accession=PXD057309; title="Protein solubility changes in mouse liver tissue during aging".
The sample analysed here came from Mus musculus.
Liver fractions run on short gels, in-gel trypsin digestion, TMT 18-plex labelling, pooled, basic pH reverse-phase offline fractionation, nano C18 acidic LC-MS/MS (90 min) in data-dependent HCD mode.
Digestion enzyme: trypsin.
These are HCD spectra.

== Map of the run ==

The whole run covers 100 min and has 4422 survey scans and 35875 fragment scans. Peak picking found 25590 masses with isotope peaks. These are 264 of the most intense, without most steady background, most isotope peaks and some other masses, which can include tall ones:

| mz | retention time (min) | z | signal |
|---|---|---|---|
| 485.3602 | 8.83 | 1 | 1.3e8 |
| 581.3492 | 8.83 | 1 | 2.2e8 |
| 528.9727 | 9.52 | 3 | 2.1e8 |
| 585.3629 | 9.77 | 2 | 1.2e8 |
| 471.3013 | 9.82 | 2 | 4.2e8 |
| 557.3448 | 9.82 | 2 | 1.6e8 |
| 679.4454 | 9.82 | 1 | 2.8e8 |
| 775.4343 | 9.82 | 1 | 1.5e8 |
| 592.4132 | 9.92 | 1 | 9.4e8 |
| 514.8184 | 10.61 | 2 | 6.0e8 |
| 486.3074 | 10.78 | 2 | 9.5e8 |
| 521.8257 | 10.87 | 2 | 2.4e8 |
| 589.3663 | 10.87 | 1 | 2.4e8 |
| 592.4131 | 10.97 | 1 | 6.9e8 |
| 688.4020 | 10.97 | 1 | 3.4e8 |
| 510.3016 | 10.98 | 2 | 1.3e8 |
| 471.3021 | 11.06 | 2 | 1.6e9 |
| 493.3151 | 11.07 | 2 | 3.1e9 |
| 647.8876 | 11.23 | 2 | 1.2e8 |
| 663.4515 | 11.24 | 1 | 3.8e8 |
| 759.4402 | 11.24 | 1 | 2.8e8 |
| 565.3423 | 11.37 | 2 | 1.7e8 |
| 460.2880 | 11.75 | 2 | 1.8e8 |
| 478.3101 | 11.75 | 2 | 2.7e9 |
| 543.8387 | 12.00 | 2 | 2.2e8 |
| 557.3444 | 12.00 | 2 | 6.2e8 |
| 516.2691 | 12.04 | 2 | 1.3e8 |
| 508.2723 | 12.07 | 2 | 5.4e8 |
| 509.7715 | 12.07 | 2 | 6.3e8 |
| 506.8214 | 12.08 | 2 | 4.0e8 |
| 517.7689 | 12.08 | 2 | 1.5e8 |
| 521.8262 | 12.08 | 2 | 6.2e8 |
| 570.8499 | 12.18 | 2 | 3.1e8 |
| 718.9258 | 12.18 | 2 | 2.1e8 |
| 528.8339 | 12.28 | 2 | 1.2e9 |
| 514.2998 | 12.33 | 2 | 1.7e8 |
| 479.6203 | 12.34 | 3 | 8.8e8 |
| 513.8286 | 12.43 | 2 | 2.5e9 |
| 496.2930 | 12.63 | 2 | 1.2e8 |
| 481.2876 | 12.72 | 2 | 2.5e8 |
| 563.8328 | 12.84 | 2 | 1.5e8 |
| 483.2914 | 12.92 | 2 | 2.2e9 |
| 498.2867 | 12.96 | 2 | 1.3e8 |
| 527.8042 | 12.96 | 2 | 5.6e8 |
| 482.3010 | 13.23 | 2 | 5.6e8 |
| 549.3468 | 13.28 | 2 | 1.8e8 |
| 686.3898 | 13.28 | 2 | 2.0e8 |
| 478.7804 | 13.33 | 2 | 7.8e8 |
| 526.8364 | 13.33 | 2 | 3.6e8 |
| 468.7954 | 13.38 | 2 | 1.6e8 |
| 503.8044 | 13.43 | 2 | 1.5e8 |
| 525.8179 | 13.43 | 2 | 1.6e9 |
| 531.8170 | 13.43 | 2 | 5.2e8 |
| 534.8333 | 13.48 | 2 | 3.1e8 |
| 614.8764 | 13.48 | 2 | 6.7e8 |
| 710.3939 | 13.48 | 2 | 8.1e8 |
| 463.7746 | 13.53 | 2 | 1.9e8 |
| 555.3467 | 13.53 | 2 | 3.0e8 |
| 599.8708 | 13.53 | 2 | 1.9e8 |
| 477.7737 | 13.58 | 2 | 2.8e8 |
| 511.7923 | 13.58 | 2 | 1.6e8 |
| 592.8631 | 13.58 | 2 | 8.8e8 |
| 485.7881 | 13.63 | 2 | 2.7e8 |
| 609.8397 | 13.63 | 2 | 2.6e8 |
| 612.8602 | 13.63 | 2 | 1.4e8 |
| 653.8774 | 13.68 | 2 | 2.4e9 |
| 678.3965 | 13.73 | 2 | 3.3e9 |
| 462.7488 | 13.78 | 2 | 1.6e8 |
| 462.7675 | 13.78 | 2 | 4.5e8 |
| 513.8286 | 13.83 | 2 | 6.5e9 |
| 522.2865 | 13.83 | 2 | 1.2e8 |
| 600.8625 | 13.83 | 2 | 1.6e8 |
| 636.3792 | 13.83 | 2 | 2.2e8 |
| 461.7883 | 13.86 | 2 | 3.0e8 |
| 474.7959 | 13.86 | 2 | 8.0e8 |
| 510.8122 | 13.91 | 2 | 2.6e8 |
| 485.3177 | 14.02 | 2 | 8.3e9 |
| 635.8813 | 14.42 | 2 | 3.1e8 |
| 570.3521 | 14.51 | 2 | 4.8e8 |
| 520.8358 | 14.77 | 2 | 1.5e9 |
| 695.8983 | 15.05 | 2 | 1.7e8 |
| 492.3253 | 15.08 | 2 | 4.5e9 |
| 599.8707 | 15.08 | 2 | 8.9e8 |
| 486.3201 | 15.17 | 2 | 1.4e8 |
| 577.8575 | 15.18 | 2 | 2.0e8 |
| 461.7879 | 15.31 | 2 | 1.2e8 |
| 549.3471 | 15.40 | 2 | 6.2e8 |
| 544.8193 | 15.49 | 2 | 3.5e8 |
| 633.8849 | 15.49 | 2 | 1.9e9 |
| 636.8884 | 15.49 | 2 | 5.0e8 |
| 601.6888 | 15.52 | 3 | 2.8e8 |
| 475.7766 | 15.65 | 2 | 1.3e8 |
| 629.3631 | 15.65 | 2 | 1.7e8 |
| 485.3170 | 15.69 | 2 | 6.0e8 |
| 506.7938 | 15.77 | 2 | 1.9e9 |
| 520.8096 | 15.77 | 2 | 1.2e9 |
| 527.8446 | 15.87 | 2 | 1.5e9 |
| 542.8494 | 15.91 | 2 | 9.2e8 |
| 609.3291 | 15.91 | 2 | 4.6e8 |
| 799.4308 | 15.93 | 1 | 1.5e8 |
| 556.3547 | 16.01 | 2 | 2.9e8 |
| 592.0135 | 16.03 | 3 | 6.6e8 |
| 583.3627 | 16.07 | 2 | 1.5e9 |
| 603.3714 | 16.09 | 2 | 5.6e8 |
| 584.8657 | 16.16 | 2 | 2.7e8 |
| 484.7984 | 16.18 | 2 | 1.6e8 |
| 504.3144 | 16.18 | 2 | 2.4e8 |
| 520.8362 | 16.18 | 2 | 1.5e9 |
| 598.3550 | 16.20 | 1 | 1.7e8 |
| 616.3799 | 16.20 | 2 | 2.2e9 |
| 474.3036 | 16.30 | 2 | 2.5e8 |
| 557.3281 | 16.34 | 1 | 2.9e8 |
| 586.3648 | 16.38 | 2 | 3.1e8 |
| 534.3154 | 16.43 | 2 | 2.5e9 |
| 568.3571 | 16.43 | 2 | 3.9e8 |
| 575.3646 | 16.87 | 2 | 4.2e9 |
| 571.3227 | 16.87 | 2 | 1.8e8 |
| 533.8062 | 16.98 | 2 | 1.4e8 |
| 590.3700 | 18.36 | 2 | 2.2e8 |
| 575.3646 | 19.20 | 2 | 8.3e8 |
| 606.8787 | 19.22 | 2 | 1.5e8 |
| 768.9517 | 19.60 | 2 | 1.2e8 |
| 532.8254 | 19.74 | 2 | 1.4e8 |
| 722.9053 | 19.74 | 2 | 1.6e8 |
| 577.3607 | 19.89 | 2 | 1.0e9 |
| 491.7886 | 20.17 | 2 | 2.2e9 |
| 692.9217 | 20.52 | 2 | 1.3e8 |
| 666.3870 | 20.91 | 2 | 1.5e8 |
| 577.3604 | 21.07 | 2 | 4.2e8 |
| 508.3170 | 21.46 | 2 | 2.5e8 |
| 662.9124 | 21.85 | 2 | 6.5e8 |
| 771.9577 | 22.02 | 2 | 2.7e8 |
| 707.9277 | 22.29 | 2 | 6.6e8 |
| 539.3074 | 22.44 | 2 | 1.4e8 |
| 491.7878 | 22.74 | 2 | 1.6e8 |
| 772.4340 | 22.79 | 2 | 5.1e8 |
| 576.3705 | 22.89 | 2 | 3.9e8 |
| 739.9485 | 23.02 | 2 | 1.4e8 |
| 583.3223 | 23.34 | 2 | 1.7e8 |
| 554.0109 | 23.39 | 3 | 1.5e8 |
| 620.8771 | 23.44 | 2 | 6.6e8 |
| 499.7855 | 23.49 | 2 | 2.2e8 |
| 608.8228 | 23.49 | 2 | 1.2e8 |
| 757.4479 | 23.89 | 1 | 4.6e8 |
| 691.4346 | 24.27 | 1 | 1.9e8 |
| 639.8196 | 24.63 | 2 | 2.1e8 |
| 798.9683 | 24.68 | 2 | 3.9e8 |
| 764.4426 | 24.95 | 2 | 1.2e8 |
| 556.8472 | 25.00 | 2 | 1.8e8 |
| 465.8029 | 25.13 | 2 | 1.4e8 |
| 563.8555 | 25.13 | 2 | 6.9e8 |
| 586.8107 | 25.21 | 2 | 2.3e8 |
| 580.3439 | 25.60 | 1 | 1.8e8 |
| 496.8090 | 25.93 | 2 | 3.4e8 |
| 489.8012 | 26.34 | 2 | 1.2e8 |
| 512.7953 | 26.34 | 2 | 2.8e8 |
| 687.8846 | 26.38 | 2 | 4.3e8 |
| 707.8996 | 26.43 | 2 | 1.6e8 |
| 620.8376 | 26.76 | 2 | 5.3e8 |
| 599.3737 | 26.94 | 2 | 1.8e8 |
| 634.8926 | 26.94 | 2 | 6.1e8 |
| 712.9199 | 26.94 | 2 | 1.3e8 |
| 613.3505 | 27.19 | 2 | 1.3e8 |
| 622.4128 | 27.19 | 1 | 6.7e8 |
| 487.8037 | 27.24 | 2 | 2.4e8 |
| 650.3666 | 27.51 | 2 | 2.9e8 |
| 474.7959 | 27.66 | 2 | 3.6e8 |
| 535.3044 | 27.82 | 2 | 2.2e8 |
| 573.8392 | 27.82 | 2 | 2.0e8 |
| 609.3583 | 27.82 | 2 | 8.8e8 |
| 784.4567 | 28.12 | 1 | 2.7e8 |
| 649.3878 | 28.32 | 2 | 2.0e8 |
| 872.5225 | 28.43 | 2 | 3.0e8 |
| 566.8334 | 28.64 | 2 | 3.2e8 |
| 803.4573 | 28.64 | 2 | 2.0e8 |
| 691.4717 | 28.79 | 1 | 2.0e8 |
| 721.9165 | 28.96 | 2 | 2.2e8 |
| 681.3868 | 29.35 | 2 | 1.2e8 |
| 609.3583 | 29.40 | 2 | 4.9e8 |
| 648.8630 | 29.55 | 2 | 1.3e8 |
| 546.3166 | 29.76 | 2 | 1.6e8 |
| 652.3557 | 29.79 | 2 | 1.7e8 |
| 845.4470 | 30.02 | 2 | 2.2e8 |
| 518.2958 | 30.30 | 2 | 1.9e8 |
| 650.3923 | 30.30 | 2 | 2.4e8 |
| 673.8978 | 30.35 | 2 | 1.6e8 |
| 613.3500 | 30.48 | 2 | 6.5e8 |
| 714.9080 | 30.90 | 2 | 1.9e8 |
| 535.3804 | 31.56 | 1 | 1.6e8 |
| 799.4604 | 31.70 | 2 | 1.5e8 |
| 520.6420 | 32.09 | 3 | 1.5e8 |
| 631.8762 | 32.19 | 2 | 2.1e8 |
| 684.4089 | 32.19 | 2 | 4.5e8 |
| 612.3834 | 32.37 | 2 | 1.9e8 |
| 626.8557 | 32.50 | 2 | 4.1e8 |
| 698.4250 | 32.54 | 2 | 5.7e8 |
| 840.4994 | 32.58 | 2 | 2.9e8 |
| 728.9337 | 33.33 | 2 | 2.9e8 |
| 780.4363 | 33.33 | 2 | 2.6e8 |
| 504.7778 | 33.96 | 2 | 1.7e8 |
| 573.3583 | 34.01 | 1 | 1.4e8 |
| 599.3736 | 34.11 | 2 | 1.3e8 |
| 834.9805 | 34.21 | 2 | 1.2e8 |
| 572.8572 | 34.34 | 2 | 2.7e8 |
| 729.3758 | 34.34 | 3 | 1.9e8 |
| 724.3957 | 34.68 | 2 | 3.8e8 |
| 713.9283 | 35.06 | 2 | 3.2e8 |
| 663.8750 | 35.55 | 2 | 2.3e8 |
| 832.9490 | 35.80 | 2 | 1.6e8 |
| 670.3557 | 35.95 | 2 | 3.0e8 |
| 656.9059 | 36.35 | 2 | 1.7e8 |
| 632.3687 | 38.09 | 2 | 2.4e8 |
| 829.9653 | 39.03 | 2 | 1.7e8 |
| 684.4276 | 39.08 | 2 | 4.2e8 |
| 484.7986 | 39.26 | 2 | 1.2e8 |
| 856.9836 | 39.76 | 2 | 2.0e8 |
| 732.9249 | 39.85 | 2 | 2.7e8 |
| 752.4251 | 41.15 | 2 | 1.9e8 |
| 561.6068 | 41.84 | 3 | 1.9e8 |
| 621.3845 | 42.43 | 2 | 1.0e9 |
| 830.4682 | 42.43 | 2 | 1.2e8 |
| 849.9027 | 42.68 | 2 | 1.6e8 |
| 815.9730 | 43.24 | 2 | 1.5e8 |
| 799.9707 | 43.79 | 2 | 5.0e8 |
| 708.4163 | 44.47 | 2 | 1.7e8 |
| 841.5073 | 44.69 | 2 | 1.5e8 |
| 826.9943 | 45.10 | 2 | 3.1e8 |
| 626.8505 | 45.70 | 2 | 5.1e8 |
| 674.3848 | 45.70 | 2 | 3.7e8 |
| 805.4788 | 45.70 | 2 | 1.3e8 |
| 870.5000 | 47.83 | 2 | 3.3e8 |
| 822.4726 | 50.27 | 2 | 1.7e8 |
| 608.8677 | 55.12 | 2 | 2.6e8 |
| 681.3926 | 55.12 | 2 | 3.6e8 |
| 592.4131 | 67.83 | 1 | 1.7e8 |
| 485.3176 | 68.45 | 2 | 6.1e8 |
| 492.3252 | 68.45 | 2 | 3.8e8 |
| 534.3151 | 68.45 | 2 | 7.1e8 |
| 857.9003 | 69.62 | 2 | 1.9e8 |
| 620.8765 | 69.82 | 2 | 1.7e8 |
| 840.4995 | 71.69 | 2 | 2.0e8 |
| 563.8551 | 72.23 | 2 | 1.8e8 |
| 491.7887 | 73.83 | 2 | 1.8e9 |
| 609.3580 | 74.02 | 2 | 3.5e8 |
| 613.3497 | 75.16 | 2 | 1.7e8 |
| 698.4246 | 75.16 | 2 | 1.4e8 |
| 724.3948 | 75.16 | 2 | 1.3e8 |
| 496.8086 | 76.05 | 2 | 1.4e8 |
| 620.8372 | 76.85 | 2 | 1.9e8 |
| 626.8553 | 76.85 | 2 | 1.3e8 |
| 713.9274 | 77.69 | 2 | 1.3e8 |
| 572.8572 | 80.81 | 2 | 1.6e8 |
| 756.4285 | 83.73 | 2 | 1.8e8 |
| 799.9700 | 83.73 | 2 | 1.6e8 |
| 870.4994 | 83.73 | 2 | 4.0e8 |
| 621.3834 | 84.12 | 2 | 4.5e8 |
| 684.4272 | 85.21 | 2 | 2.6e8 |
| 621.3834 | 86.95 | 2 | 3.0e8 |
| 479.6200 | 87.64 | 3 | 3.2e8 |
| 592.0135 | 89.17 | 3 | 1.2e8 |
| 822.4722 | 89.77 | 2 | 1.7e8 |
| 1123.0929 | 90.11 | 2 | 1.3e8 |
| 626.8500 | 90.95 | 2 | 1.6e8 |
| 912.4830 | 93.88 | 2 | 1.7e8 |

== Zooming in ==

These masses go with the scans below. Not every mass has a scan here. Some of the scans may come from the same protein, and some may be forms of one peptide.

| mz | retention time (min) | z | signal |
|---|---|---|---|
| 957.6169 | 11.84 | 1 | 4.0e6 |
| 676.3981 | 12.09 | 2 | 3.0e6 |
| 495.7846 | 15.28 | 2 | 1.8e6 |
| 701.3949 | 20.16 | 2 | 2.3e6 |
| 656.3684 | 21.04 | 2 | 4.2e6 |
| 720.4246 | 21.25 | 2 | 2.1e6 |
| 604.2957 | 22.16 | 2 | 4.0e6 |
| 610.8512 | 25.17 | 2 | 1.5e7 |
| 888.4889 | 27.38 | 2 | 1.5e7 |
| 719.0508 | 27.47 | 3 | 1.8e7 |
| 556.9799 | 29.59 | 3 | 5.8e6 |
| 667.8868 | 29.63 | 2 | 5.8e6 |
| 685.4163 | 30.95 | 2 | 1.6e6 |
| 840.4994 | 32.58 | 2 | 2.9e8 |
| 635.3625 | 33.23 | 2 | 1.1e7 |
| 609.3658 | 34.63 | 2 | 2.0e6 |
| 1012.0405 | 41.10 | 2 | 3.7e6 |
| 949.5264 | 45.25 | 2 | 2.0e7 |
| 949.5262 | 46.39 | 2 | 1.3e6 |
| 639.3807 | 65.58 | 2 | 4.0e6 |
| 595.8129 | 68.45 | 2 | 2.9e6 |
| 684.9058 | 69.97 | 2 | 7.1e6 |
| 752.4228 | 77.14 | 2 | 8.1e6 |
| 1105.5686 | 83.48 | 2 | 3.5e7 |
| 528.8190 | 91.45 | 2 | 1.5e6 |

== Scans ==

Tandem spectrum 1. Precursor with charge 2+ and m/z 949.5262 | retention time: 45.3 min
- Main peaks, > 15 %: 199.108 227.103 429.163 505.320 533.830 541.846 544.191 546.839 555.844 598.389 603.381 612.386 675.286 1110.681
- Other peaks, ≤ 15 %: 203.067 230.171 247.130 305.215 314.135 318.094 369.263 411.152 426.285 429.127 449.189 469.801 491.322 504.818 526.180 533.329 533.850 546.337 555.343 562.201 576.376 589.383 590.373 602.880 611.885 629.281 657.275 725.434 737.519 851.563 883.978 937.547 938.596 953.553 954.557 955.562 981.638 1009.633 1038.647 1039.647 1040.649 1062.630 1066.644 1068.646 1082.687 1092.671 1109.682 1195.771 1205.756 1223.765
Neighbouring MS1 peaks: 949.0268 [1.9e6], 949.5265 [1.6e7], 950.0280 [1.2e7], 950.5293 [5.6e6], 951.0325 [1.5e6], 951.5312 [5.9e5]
Best match: [TMTpro]-K[TMTpro]NSATIPESDDL
Confidence in the match: 99%
From: Histidine ammonia-lyase (Hal, P35492)
Ion assignments:
675.286 → y6
612.386 → b6 2+
1110.681 → b5
544.191 → internal PESDD
429.163 → internal PESD
603.381 → b6-H2O 2+
314.135 → internal PES
1092.671 → b5-H2O
1009.633 → b4
1223.765 → b6
1195.771 → a6
247.130 → y2
318.094 → internal SDD
737.519 → b1
657.275 → y6-H2O
1082.687 → a5
938.596 → b3
725.434 → b8 2+
851.563 → b2
1205.756 → b6-H2O
981.638 → a4
305.215 → intact tag
883.978 → b11 2+
449.189 → y4

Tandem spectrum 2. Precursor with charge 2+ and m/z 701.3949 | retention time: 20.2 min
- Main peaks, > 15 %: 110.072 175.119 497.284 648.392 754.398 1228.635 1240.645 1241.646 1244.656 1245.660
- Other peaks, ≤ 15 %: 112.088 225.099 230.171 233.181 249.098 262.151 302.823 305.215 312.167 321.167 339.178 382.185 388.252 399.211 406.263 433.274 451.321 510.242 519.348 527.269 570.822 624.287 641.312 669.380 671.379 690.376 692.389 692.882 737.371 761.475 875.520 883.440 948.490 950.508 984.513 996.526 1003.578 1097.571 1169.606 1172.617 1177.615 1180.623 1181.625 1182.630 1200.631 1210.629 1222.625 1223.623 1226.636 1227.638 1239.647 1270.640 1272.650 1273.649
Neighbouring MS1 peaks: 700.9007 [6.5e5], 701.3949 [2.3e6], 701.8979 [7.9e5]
Best match: [TMTpro]-TLELNQHSR
Confidence in the match: 99%
From: Acetyl-CoA carboxylase 1 (Acaca, Q5SWU9)
Ion assignments:
754.398 → y6
110.072 → imm. H
175.119 → y1
648.392 → b3
996.526 → y8
406.263 → b1
305.215 → intact tag
624.287 → y5-NH3
875.520 → b5
382.185 → y3-NH3
761.475 → b4
1003.578 → b6
692.882 → precursor-NH3 2+
399.211 → y3
692.389 → precursor-H2O 2+
527.269 → y4
883.440 → y7
262.151 → y2
519.348 → b2
641.312 → y5
737.371 → y6-NH3
510.242 → y4-NH3
570.822 → b7 2+
112.088 → imm. R-NH3

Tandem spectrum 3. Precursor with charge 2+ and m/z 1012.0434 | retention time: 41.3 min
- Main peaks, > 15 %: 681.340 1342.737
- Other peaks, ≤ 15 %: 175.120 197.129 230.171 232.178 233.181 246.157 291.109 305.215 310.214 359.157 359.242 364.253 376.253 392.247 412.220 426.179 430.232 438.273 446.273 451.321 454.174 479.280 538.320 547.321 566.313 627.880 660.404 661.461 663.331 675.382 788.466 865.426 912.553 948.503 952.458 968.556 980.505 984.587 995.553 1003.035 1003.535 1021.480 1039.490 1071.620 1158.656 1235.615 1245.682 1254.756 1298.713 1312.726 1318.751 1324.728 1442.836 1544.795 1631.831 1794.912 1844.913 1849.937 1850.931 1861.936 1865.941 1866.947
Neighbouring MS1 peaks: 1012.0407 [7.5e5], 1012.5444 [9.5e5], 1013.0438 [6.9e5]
Best match: [TMTpro]-SSSDPSSSPVLQTSLAR
Confidence in the match: 99%
From: Importin-4 (Ipo4, Q8VI75)
Ion assignments:
1342.737 → y13
681.340 → b4
175.120 → y1
392.247 → b1
984.587 → y9
1071.620 → y10
1324.728 → y13-H2O
305.215 → intact tag
1039.490 → b8
479.280 → b2
788.466 → y7
1003.535 → precursor-H2O 2+ iso1
566.313 → b3
1021.480 → b8-H2O
547.321 → y5
1158.656 → y11
1631.831 → y16
446.273 → y4
675.382 → y6
197.129 → internal PV
865.426 → b6
438.273 → internal PVLQ
952.458 → b7
1245.682 → y12
1235.615 → b10
246.157 → y2
663.331 → b4-H2O
364.253 → a1
538.320 → a3
1003.035 → precursor-H2O 2+
310.214 → internal PVL
1544.795 → y15
359.242 → y3
359.157 → internal PSSS
430.232 → internal LQTS

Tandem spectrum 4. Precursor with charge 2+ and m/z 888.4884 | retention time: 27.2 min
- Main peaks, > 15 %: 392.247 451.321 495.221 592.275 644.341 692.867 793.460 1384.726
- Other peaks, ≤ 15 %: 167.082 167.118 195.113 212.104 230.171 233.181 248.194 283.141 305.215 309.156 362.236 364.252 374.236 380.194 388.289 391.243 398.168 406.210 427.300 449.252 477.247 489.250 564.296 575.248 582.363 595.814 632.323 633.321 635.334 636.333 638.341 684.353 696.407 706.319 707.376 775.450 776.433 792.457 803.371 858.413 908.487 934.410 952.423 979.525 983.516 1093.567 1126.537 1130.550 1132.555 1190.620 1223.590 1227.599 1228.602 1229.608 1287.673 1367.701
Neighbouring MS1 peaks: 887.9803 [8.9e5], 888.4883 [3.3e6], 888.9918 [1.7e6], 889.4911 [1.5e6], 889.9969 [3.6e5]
Best match: [TMTpro]-SPPPNADPNMK[TMTpro]
Confidence in the match: 99%
From: Far upstream element-binding protein 1 (Fubp1, Q91WJ8)
Ion assignments:
793.460 → y4
392.247 → b1
592.275 → internal PPPNAD
644.341 → y9 2+
495.221 → internal PPNAD
692.867 → y10 2+
451.321 → y1
1384.726 → y10
1287.673 → y9
1190.620 → y8
398.168 → internal PNAD
364.252 → a1
582.363 → y2
305.215 → intact tag
983.516 → b7
908.487 → y5
212.104 → internal PN
477.247 → internal PPPNA
195.113 → internal PP
595.814 → y8 2+
696.407 → y3
406.210 → internal PPPN
380.194 → internal PPNA
979.525 → y6
309.156 → internal PPN
776.433 → y4-NH3
167.118 → internal PP-CO
1093.567 → y7
283.141 → internal PNA
1367.701 → y10-NH3
775.450 → y4-H2O
684.353 → y10-NH3 2+
635.334 → y9-H2O 2+

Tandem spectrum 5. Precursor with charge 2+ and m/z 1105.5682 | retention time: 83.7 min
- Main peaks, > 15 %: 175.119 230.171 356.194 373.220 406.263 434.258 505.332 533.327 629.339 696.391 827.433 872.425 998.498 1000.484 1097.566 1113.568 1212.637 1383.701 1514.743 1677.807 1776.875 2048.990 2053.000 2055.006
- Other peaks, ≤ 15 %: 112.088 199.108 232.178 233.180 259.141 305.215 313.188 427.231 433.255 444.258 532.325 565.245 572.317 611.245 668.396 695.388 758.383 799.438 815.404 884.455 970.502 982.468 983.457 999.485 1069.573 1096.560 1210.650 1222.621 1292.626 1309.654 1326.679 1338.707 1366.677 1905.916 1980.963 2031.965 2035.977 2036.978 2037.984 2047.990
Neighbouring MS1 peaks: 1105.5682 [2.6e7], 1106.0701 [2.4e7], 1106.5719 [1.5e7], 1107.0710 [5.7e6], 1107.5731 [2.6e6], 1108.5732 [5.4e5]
Best match: [TMTpro]-EVYMGNVIQGGEGQAPTR
Confidence in the match: 99%
From: Acetyl-CoA acetyltransferase, mitochondrial (Acat1, Q8QZT1)
Ion assignments:
434.258 → b1
629.339 → y6
533.327 → b2
696.391 → b3
1383.701 → y14
998.498 → b6
1677.807 → y16
1113.568 → y11
1776.875 → y17
872.425 → y9
1514.743 → y15
1097.566 → b7
1000.484 → y10
356.194 → y3-NH3
373.220 → y3
827.433 → b4
406.263 → a1
175.119 → y1
505.332 → a2
1212.637 → y12
668.396 → a3
1210.650 → b8
444.258 → y4
1326.679 → y13
884.455 → b5
305.215 → intact tag
983.457 → y10-NH3
815.404 → y8
427.231 → y4-NH3
1309.654 → y13-NH3
970.502 → a6
1338.707 → b9
1096.560 → precursor-H2O 2+
1069.573 → a7
799.438 → a4
758.383 → y7
259.141 → y2-NH3
199.108 → internal PT
112.088 → imm. R-NH3
572.317 → y5
1366.677 → y14-NH3
982.468 → y10-H2O

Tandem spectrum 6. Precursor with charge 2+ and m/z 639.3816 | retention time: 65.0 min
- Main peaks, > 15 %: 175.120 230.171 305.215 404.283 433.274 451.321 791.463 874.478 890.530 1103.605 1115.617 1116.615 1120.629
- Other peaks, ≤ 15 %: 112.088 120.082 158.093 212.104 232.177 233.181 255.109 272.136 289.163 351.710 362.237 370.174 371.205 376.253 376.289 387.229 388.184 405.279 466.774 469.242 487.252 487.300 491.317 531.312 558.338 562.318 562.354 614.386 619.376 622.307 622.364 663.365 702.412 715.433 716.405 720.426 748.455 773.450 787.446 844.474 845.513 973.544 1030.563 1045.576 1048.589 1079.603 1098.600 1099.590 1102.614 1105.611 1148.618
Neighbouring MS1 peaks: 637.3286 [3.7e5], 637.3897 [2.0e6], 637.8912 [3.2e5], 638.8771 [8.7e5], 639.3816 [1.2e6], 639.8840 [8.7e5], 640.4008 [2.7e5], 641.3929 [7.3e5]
Best match: [TMTpro]-VSAGTAVVNR
Confidence in the match: 99%
From: Proteasome subunit beta type-9 (Psmb9, P28076)
Ion assignments:
175.120 → y1
874.478 → y9
791.463 → b6
305.215 → intact tag
890.530 → b7
404.283 → b1
272.136 → y2-NH3
376.289 → a1
720.426 → b5
787.446 → y8
716.405 → y7
491.317 → b2
558.338 → y5
158.093 → y1-NH3
619.376 → b4
289.163 → y2
371.205 → y3-NH3
773.450 → b6-H2O
702.412 → b5-H2O
112.088 → imm. R-NH3
562.354 → b3
487.300 → y4

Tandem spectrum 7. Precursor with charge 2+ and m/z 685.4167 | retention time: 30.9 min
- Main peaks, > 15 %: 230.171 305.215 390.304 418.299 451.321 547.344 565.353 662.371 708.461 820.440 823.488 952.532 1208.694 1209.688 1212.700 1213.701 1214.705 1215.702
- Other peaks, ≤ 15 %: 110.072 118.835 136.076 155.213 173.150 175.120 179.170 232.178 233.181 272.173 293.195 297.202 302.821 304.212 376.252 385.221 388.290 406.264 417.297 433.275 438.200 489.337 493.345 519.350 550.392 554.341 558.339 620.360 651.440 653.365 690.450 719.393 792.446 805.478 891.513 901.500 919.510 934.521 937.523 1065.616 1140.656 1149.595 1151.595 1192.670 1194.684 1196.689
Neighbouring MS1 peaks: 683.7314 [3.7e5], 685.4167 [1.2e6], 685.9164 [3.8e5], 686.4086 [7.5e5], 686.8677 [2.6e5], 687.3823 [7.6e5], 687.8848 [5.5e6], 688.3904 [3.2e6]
Best match: [TMTpro]-IEDGTVK[TMTpro]
Confidence in the match: 99%
From: 3-alpha-hydroxysteroid dehydrogenase type 1 (Akr1c14, Q91WT7)
Ion assignments:
708.461 → y4
662.371 → b3
451.321 → y1
418.299 → b1
305.215 → intact tag
547.344 → b2
823.488 → y5
390.304 → a1
952.532 → y6
820.440 → b5
919.510 → b6
550.392 → y2
651.440 → y3
690.450 → y4-H2O
934.521 → y6-H2O
792.446 → a5
719.393 → b4
805.478 → y5-H2O
891.513 → a6
519.350 → a2
901.500 → b6-H2O

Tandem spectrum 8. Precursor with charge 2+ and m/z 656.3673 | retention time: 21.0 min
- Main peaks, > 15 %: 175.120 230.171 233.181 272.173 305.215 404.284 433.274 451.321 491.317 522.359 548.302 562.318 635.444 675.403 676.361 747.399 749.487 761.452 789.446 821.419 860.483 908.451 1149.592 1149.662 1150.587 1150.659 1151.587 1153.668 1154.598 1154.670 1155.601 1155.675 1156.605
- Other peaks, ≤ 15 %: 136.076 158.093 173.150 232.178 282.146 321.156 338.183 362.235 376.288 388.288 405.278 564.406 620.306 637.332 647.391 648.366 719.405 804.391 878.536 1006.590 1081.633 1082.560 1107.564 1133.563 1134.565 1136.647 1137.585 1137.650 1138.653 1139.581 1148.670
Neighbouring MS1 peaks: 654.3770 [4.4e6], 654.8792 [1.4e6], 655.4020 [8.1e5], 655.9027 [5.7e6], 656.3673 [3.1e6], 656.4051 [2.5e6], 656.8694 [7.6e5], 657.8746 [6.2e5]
Best match: [TMTpro]-VSPSPTTYR
Confidence in the match: 90%
From: Breakpoint cluster region protein (Bcr, Q6PAJ1)
Ion assignments:
305.215 → intact tag
175.120 → y1
908.451 → y8
404.284 → b1
675.403 → b4
821.419 → y7
491.317 → b2
376.288 → a1
620.306 → y5-NH3
136.076 → imm. Y
637.332 → y5
321.156 → y2-NH3
804.391 → y7-NH3
158.093 → y1-NH3
338.183 → y2
Probably co-isolated: [TMTpro]-GGEQAIK[TMTpro] (2+, m/z 655.90): y1 451.321, b3 548.302, y2 564.406, y3 635.444, b4 676.361, b5 747.399, b6 860.483

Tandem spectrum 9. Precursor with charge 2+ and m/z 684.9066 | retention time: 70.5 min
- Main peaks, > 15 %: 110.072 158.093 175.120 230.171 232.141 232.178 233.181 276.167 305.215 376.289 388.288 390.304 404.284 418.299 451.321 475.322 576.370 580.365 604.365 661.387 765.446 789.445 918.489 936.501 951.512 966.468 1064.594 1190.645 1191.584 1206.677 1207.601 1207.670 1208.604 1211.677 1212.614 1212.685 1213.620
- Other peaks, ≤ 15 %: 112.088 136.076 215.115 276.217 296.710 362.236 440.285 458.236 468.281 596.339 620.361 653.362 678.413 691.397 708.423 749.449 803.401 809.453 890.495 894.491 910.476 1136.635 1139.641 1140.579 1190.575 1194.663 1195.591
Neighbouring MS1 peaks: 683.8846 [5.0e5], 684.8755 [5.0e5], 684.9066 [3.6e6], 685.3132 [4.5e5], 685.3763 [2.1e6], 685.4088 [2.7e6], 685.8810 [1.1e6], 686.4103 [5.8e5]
Best match: [TMTpro]-LGEGQEK[TMTpro]
Confidence in the match: 99%
From: Perilipin-3 (Plin3, Q9DBG5)
Ion assignments:
451.321 → y1
305.215 → intact tag
418.299 → b1
951.512 → y6
390.304 → a1
604.365 → b3
765.446 → y4
789.445 → b5
918.489 → b6
580.365 → y2
475.322 → b2
661.387 → b4
576.370 → a3
708.423 → y3
890.495 → a6
894.491 → y5
691.397 → y3-NH3

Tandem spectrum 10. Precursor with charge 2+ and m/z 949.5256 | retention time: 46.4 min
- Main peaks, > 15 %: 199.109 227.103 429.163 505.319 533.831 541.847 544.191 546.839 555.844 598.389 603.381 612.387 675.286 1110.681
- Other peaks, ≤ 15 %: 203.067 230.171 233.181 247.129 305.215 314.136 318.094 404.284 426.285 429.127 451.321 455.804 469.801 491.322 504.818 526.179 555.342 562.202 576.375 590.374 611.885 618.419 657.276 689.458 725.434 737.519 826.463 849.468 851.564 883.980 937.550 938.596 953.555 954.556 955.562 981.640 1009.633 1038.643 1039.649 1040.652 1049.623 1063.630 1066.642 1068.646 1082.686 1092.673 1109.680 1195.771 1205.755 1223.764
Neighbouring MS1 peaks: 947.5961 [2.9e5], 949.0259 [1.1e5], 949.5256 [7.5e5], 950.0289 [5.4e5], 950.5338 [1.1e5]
The same precursor as scan 1. Recurring here: scan 1's b4, b5, b6, b6 2+, b8 2+, b11 2+, y2 and y6.
Best match: [TMTpro]-K[TMTpro]NSATIPESDDL
Confidence in the match: 99%
From: Histidine ammonia-lyase (Hal, P35492)
Ion assignments:
612.387 → b6 2+
675.286 → y6
1110.681 → b5
544.191 → internal PESDD
429.163 → internal PESD
603.381 → b6-H2O 2+
314.136 → internal PES
1009.633 → b4
318.094 → internal SDD
1223.764 → b6
1195.771 → a6
1092.673 → b5-H2O
247.129 → y2
737.519 → b1
1082.686 → a5
657.276 → y6-H2O
1205.755 → b6-H2O
305.215 → intact tag
725.434 → b8 2+
851.564 → b2
981.640 → a4
938.596 → b3
826.463 → b10 2+
883.980 → b11 2+

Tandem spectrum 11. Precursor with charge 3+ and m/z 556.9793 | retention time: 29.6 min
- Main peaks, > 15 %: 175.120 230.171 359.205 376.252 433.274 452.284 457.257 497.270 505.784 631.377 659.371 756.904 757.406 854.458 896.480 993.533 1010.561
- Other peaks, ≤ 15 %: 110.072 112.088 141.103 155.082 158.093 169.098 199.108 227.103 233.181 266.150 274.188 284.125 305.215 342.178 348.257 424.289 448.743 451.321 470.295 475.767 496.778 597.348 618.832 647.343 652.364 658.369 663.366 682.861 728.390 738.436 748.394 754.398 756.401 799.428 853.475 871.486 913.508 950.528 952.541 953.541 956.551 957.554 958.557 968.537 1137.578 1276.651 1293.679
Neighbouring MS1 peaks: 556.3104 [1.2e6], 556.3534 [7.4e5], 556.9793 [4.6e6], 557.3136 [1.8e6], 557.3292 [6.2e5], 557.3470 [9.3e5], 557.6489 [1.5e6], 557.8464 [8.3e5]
Best match: [TMTpro]-AGPEPPAMVRPSR
Confidence in the match: 99%
From: Ras-interacting protein 1 (Rasip1, Q3U0S6)
Ion assignments:
505.784 → y9 2+
659.371 → b4
433.274 → b2
497.270 → y9-NH3 2+
896.480 → y8-NH3
993.533 → y9-NH3
1010.561 → y9
457.257 → y8 2+
175.120 → y1
376.252 → b1
359.205 → y3
631.377 → a4
305.215 → intact tag
913.508 → y8
647.343 → y12 2+
799.428 → y7-NH3
728.390 → y6-NH3
155.082 → internal GP
853.475 → b6
227.103 → internal PE
496.778 → y9-H2O 2+
618.832 → y11 2+
448.743 → y8-NH3 2+
284.125 → internal GPE
112.088 → imm. R-NH3
169.098 → internal PA
597.348 → y5-NH3
342.178 → y3-NH3
348.257 → a1
652.364 → internal PPAMVR
1293.679 → y12
199.108 → internal PE-CO
158.093 → y1-NH3
1276.651 → y12-NH3
266.150 → internal PPA
141.103 → internal PA-CO

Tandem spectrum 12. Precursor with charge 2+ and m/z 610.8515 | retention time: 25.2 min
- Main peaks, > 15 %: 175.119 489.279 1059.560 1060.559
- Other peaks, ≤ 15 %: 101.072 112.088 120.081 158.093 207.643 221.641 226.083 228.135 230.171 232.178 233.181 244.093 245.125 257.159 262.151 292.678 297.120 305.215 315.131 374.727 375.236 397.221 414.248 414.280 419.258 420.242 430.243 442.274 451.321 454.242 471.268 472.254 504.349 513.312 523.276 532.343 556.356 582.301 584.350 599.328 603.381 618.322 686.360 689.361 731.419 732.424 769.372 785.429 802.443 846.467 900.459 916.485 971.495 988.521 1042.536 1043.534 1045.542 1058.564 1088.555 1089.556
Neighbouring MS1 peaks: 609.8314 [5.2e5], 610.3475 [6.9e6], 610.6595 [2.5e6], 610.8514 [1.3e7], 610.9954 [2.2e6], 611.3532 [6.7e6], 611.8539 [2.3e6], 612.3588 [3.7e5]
Best match: [TMTpro]-NLAENISR
Confidence in the match: 99%
From: Glycogen phosphorylase, liver form (Pygl, Q9ET01) (or a close relative)
Ion assignments:
175.119 → y1
489.279 → y4
732.424 → b4
846.467 → b5
603.381 → b3
532.343 → b2
419.258 → b1
471.268 → y4-H2O
158.093 → y1-NH3
245.125 → y2-NH3
689.361 → y6
472.254 → y4-NH3
305.215 → intact tag
802.443 → y7
112.088 → imm. R-NH3
315.131 → internal AEN
262.151 → y2
618.322 → y5
504.349 → a2
375.236 → y3
297.120 → internal AEN-H2O
Probably co-isolated: [TMTpro]-HAAFQADVSQGPAAR (3+, m/z 610.66): y4 414.248, b2 513.312, b3 584.350, y6 599.328, y7 686.360, b4 731.419, y8 785.429, y9 900.459, y10 971.495, b7 1045.542

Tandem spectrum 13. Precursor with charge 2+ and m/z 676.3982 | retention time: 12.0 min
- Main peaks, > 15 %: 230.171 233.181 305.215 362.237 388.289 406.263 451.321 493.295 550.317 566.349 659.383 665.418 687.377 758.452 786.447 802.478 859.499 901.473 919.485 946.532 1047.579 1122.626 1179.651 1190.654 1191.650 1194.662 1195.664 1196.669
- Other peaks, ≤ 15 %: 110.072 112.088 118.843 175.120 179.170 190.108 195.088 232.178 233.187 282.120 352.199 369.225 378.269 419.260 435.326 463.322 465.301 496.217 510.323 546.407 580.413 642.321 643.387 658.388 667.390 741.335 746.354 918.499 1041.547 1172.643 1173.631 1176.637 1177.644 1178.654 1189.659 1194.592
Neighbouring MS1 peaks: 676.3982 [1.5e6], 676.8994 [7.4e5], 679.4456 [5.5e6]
Best match: [TMTpro]-TSGHVDK[TMTpro]
Confidence in the match: 99%
From: Glycine--tRNA ligase (Gars1, Q9CZD3)
Ion assignments:
451.321 → y1
687.377 → b4
901.473 → b6
566.349 → y2
665.418 → y3
786.447 → b5
305.215 → intact tag
659.383 → a4
406.263 → b1
946.532 → y6
550.317 → b3
802.478 → y4
493.295 → b2
859.499 → y5
758.452 → a5
378.269 → a1
110.072 → imm. H
282.120 → internal SGH
667.390 → precursor-H2O 2+
465.301 → a2
195.088 → internal GH

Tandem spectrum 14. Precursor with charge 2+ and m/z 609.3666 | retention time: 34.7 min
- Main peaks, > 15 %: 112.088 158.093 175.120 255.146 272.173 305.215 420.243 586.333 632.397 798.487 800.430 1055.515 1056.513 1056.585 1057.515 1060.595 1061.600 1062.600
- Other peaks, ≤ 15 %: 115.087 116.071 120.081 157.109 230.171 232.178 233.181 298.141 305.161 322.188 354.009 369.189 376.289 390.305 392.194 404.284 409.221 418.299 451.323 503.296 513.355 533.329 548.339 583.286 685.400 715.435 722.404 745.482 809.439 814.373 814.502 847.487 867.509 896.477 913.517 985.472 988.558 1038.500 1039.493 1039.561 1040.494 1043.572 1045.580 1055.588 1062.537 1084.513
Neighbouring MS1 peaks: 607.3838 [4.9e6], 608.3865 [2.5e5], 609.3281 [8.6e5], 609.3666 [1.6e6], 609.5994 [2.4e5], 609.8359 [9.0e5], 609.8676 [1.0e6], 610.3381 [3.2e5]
Best match: [TMTpro]-DLVLSPNR
Confidence in the match: 95%
From: Plexin-A1 (Plxna1, P70206)
Ion assignments:
798.487 → y7
175.120 → y1
420.243 → b1
586.333 → y5
305.215 → intact tag
632.397 → b3
158.093 → y1-NH3
112.088 → imm. R-NH3
533.329 → b2
369.189 → y3-NH3
814.502 → b5-H2O
745.482 → b4
157.109 → y1-H2O
685.400 → y6
Probably co-isolated: [TMTpro]-VGSSSSSFR (2+, m/z 609.33): y2 322.188, y3 409.221, b3 548.339, y5 583.286, b5 722.404, b6 809.439, y8 814.373

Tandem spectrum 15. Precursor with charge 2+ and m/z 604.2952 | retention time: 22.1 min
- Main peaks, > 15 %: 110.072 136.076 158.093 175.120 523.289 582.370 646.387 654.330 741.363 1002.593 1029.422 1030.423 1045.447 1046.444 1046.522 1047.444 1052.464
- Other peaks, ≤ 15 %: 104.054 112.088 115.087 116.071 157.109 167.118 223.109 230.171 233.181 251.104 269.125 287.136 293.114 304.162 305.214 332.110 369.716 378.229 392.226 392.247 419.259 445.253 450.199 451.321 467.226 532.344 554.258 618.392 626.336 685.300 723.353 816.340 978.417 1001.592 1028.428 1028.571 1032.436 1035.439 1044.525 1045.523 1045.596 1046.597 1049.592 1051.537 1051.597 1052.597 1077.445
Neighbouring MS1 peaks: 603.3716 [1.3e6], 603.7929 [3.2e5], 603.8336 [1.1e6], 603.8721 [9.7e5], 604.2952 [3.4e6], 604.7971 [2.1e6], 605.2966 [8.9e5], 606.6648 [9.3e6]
Best match: [TMTpro]-SMMSYER
Confidence in the match: 99%
From: Protein SON (Son, Q9QX47)
Ion assignments:
175.120 → y1
136.076 → imm. Y
741.363 → b4
158.093 → y1-NH3
654.330 → b3
523.289 → b2
287.136 → y2-NH3
112.088 → imm. R-NH3
392.247 → b1
723.353 → b4-H2O
305.214 → intact tag
104.054 → imm. M
450.199 → y3-NH3
554.258 → y4
816.340 → y6
467.226 → y3
685.300 → y5
157.109 → y1-H2O
304.162 → y2
626.336 → a3

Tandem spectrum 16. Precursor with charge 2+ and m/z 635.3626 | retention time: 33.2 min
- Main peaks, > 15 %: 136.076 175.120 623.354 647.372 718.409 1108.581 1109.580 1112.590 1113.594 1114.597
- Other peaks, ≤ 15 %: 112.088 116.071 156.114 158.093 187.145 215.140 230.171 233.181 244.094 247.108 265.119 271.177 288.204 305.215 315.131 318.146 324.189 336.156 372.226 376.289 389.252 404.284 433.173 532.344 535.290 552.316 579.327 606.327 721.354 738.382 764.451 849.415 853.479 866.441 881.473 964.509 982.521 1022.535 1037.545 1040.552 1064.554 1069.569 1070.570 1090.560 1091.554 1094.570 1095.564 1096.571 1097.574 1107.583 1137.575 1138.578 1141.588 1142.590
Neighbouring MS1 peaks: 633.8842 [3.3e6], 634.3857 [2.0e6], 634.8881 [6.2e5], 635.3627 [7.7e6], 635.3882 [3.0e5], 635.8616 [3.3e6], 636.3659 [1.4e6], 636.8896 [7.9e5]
Best match: [TMTpro]-VQDAYTLR
Confidence in the match: 99%
From: Histidine ammonia-lyase (Hal, P35492)
Ion assignments:
623.354 → y5
175.120 → y1
647.372 → b3
718.409 → b4
136.076 → imm. Y
404.284 → b1
271.177 → y2-NH3
881.473 → b5
866.441 → y7
315.131 → internal QDA
158.093 → y1-NH3
187.145 → internal TL-CO
305.215 → intact tag
376.289 → a1
738.382 → y6
288.204 → y2
336.156 → internal AYT
532.344 → b2
964.509 → b6-H2O
389.252 → y3
552.316 → y4
215.140 → internal TL
372.226 → y3-NH3
982.521 → b6
112.088 → imm. R-NH3
244.094 → internal QD
606.327 → y5-NH3
853.479 → a5
247.108 → internal YT-H2O
849.415 → y7-NH3
721.354 → y6-NH3
535.290 → y4-NH3
318.146 → internal AYT-H2O
265.119 → internal YT

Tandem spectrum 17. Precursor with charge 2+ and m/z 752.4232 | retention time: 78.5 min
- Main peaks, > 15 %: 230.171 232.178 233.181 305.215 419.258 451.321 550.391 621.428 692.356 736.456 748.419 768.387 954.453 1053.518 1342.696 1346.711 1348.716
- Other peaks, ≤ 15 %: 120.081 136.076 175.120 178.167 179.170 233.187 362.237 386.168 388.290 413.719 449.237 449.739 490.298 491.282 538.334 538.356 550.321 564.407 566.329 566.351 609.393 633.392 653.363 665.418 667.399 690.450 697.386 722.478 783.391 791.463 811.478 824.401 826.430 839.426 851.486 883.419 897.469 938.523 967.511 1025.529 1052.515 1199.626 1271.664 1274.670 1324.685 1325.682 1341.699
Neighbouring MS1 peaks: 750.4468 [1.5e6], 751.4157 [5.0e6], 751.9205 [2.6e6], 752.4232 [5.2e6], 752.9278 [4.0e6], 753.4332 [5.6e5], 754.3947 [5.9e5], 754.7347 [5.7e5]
Best match: [TMTpro]-GGFSDADVK[TMTpro]
Confidence in the match: 99%
From: Thyroid hormone receptor-associated protein 3 (Thrap3, Q569Z6)
Ion assignments:
451.321 → y1
954.453 → b7
550.391 → y2
768.387 → b5
305.215 → intact tag
419.258 → b2
736.456 → y4
1053.518 → b8
566.329 → b3
665.418 → y3
839.426 → b6
653.363 → b4
362.237 → b1
851.486 → y5
538.334 → a3
938.523 → y6
1025.529 → a8
120.081 → imm. F

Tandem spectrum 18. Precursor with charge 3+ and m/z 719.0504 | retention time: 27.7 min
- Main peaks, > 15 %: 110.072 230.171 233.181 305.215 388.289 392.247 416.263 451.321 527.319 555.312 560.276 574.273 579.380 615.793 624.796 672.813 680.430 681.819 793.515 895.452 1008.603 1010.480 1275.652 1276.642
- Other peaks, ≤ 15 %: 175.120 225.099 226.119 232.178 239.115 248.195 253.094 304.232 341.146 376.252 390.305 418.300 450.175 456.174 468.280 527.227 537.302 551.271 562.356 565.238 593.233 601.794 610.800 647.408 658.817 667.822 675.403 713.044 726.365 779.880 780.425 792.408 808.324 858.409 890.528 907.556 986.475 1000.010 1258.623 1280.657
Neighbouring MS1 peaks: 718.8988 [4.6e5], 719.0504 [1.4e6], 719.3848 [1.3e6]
Best match: [TMTpro]-SYPQDDHTNLTQK[TMTpro]
Confidence in the match: 99%
From: Phenylalanine--tRNA ligase, mitochondrial (Fars2, Q99M01)
Ion assignments:
110.072 → imm. H
451.321 → y1
555.312 → b2
1010.480 → b6
680.430 → y3
392.247 → b1
305.215 → intact tag
574.273 → b7 2+
895.452 → b5
579.380 → y2
624.796 → b8 2+
615.793 → b8-H2O 2+
793.515 → y4
1008.603 → y6
527.319 → a2
672.813 → b9-H2O 2+
681.819 → b9 2+
253.094 → internal DH
456.174 → internal PQDD
907.556 → y5
537.302 → b2-H2O
225.099 → internal DH-CO
780.425 → b4
341.146 → internal PQD
562.356 → y2-NH3
593.233 → internal PQDDH
890.528 → y5-NH3
779.880 → b11-H2O 2+
226.119 → internal PQ
713.044 → precursor-H2O 3+
792.408 → y11-NH3 2+
239.115 → internal HT

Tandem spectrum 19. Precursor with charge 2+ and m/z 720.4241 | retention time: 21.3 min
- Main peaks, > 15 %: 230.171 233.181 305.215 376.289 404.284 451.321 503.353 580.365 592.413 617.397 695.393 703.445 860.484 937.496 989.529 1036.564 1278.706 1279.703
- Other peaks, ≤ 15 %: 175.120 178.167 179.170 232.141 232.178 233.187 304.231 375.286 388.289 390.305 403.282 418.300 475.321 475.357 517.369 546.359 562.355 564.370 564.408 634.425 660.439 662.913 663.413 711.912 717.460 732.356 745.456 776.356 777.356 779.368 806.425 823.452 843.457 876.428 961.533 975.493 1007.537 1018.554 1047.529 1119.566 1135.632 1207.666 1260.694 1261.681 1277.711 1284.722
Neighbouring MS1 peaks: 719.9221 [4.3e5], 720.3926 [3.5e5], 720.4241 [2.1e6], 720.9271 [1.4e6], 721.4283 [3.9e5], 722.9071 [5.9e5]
Best match: [TMTpro]-VVNQDEK[TMTpro]
Confidence in the match: 99%
From: Solute carrier organic anion transporter family member 2A1 (Slco2a1, Q9EPT5)
Ion assignments:
404.284 → b1
305.215 → intact tag
376.289 → a1
580.365 → y2
451.321 → y1
503.353 → b2
937.496 → y5
1036.564 → y6
860.484 → b5
695.393 → y3
617.397 → b3
989.529 → b6
823.452 → y4
745.456 → b4
562.355 → y2-H2O
475.357 → a2
711.912 → precursor-NH3 2+
806.425 → y4-NH3
717.460 → a4
843.457 → b5-NH3
961.533 → a6
1018.554 → y6-H2O

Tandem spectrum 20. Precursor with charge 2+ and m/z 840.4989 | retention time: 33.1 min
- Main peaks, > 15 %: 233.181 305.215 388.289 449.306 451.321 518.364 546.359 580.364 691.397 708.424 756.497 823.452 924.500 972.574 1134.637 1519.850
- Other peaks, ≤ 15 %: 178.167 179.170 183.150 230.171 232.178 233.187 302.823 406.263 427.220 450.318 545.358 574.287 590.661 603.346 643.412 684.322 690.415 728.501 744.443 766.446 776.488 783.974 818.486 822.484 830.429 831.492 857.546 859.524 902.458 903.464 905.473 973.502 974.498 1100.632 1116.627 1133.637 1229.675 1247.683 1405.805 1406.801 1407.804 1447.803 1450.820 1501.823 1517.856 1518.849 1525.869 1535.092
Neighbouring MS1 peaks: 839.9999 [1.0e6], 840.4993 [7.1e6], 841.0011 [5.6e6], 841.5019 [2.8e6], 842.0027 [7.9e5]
Best match: [Acetyl]-AK[TMTpro]PLTDQEK[TMTpro]
Confidence in the match: 99%
From: Glycogen phosphorylase, liver form (Pygl, Q9ET01)
Ion assignments:
546.359 → b2
1134.637 → y7
451.321 → y1
305.215 → intact tag
708.424 → y3
972.574 → b6
518.364 → a2
924.500 → y5
756.497 → b4
823.452 → y4
691.397 → y3-NH3
580.364 → y2
1229.675 → b8
728.501 → a4
1100.632 → b7
857.546 → b5
427.220 → internal PLTD
1116.627 → y7-H2O
643.412 → b3
783.974 → y8 2+
684.322 → internal PLTDQE
831.492 → precursor-H2O 2+
690.415 → y3-H2O

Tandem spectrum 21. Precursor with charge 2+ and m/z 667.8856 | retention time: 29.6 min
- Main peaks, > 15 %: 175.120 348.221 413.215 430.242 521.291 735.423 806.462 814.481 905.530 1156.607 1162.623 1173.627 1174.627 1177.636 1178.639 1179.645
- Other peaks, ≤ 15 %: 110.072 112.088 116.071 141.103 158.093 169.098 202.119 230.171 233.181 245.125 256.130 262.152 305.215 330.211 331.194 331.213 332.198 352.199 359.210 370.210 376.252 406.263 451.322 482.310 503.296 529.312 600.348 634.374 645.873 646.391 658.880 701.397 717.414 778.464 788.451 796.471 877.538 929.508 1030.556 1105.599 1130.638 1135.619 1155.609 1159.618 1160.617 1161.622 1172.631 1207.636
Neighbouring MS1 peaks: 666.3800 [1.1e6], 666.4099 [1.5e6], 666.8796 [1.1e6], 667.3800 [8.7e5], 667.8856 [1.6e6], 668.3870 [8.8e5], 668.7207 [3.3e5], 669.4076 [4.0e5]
Best match: [TMTpro]-TDLTAVPASR
Confidence in the match: 99%
From: Isovaleryl-CoA dehydrogenase, mitochondrial (Ivd, Q9JHI5)
Ion assignments:
814.481 → y8
430.242 → y4
175.120 → y1
413.215 → y4-NH3
806.462 → b5
521.291 → b2
905.530 → b6
735.423 → b4
305.215 → intact tag
929.508 → y9
717.414 → b4-H2O
634.374 → b3
701.397 → y7
529.312 → y5
245.125 → y2-NH3
788.451 → b5-H2O
158.093 → y1-NH3
406.263 → b1
169.098 → internal PA
600.348 → y6
112.088 → imm. R-NH3
658.880 → precursor-H2O 2+
262.152 → y2
141.103 → internal PA-CO
796.471 → y8-H2O
256.130 → internal PAS
877.538 → a6
778.464 → a5

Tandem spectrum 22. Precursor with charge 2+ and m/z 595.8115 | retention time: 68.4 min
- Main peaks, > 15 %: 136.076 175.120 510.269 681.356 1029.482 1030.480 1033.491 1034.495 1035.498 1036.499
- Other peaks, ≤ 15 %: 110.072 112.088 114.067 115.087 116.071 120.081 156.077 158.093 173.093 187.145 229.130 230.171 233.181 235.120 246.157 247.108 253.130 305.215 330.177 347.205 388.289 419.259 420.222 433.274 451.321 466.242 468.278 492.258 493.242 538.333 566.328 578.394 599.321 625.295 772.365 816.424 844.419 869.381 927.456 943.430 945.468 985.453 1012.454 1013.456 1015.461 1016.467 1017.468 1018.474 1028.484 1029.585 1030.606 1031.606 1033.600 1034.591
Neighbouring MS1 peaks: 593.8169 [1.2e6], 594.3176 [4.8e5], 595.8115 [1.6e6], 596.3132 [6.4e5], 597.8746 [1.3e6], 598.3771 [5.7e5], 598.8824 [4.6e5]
Best match: [TMTpro]-NFDYTAR
Confidence in the match: 99%
From: ATP-dependent RNA helicase DHX29 (Dhx29, Q6PGC1)
Ion assignments:
510.269 → y4
175.120 → y1
681.356 → b3
136.076 → imm. Y
158.093 → y1-NH3
229.130 → y2-NH3
419.259 → b1
844.419 → b4
246.157 → y2
112.088 → imm. R-NH3
305.215 → intact tag
120.081 → imm. F
566.328 → b2
330.177 → y3-NH3
347.205 → y3
625.295 → y5
945.468 → b5
492.258 → y4-H2O
493.242 → y4-NH3
772.365 → y6
173.093 → internal TA
927.456 → b5-H2O
538.333 → a2
816.424 → a4

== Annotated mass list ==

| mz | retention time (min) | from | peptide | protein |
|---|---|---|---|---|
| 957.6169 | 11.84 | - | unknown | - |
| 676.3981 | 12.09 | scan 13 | [TMTpro]-TSGHVDK[TMTpro] | Gars1 |
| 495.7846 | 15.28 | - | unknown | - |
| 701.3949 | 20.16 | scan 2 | [TMTpro]-TLELNQHSR | Acaca |
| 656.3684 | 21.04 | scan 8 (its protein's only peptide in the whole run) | [TMTpro]-VSPSPTTYR | Bcr (rests on one peptide) |
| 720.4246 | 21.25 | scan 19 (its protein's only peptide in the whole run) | [TMTpro]-VVNQDEK[TMTpro] | Slco2a1 (rests on one peptide) |
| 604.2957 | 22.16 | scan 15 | [TMTpro]-SMMSYER | Son |
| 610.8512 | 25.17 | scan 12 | [TMTpro]-NLAENISR | Pygl (or a close relative) |
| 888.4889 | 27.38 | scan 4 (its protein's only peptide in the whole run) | [TMTpro]-SPPPNADPNMK[TMTpro] | Fubp1 (rests on one peptide) |
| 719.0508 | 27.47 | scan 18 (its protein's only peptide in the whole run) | [TMTpro]-SYPQDDHTNLTQK[TMTpro] | Fars2 (rests on one peptide) |
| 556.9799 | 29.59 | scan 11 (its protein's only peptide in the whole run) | [TMTpro]-AGPEPPAMVRPSR | Rasip1 (rests on one peptide) |
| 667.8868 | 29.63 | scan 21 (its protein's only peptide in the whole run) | [TMTpro]-TDLTAVPASR | Ivd (rests on one peptide) |
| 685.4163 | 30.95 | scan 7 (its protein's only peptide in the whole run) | [TMTpro]-IEDGTVK[TMTpro] | Akr1c14 (rests on one peptide) |
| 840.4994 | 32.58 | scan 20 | [Acetyl]-AK[TMTpro]PLTDQEK[TMTpro] | Pygl |
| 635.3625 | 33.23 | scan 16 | [TMTpro]-VQDAYTLR | Hal |
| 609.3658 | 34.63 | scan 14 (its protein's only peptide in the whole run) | [TMTpro]-DLVLSPNR | Plxna1 (rests on one peptide) |
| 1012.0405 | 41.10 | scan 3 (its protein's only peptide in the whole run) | [TMTpro]-SSSDPSSSPVLQTSLAR | Ipo4 (rests on one peptide) |
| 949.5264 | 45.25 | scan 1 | [TMTpro]-K[TMTpro]NSATIPESDDL | Hal |
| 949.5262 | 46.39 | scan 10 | [TMTpro]-K[TMTpro]NSATIPESDDL | Hal |
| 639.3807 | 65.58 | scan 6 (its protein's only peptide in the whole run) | [TMTpro]-VSAGTAVVNR | Psmb9 (rests on one peptide) |
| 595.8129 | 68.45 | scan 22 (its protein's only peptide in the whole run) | [TMTpro]-NFDYTAR | Dhx29 (rests on one peptide) |
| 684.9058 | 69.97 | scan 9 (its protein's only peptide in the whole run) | [TMTpro]-LGEGQEK[TMTpro] | Plin3 (rests on one peptide) |
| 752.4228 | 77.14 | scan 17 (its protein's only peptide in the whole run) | [TMTpro]-GGFSDADVK[TMTpro] | Thrap3 (rests on one peptide) |
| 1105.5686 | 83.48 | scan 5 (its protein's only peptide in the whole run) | [TMTpro]-EVYMGNVIQGGEGQAPTR | Acat1 (rests on one peptide) |
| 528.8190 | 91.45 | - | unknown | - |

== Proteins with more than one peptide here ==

- Scans 1, 10 and 16: 2 peptides of Histidine ammonia-lyase (Hal, P35492). These scans cover residues 391-398 and 646-657 of its 657 residues.
- Scans 12 and 20: 2 peptides of Glycogen phosphorylase, liver form (Pygl, Q9ET01). These scans cover residues 2-10 and 271-278 of its 850 residues. 1 of the peptides could also come from a close relative.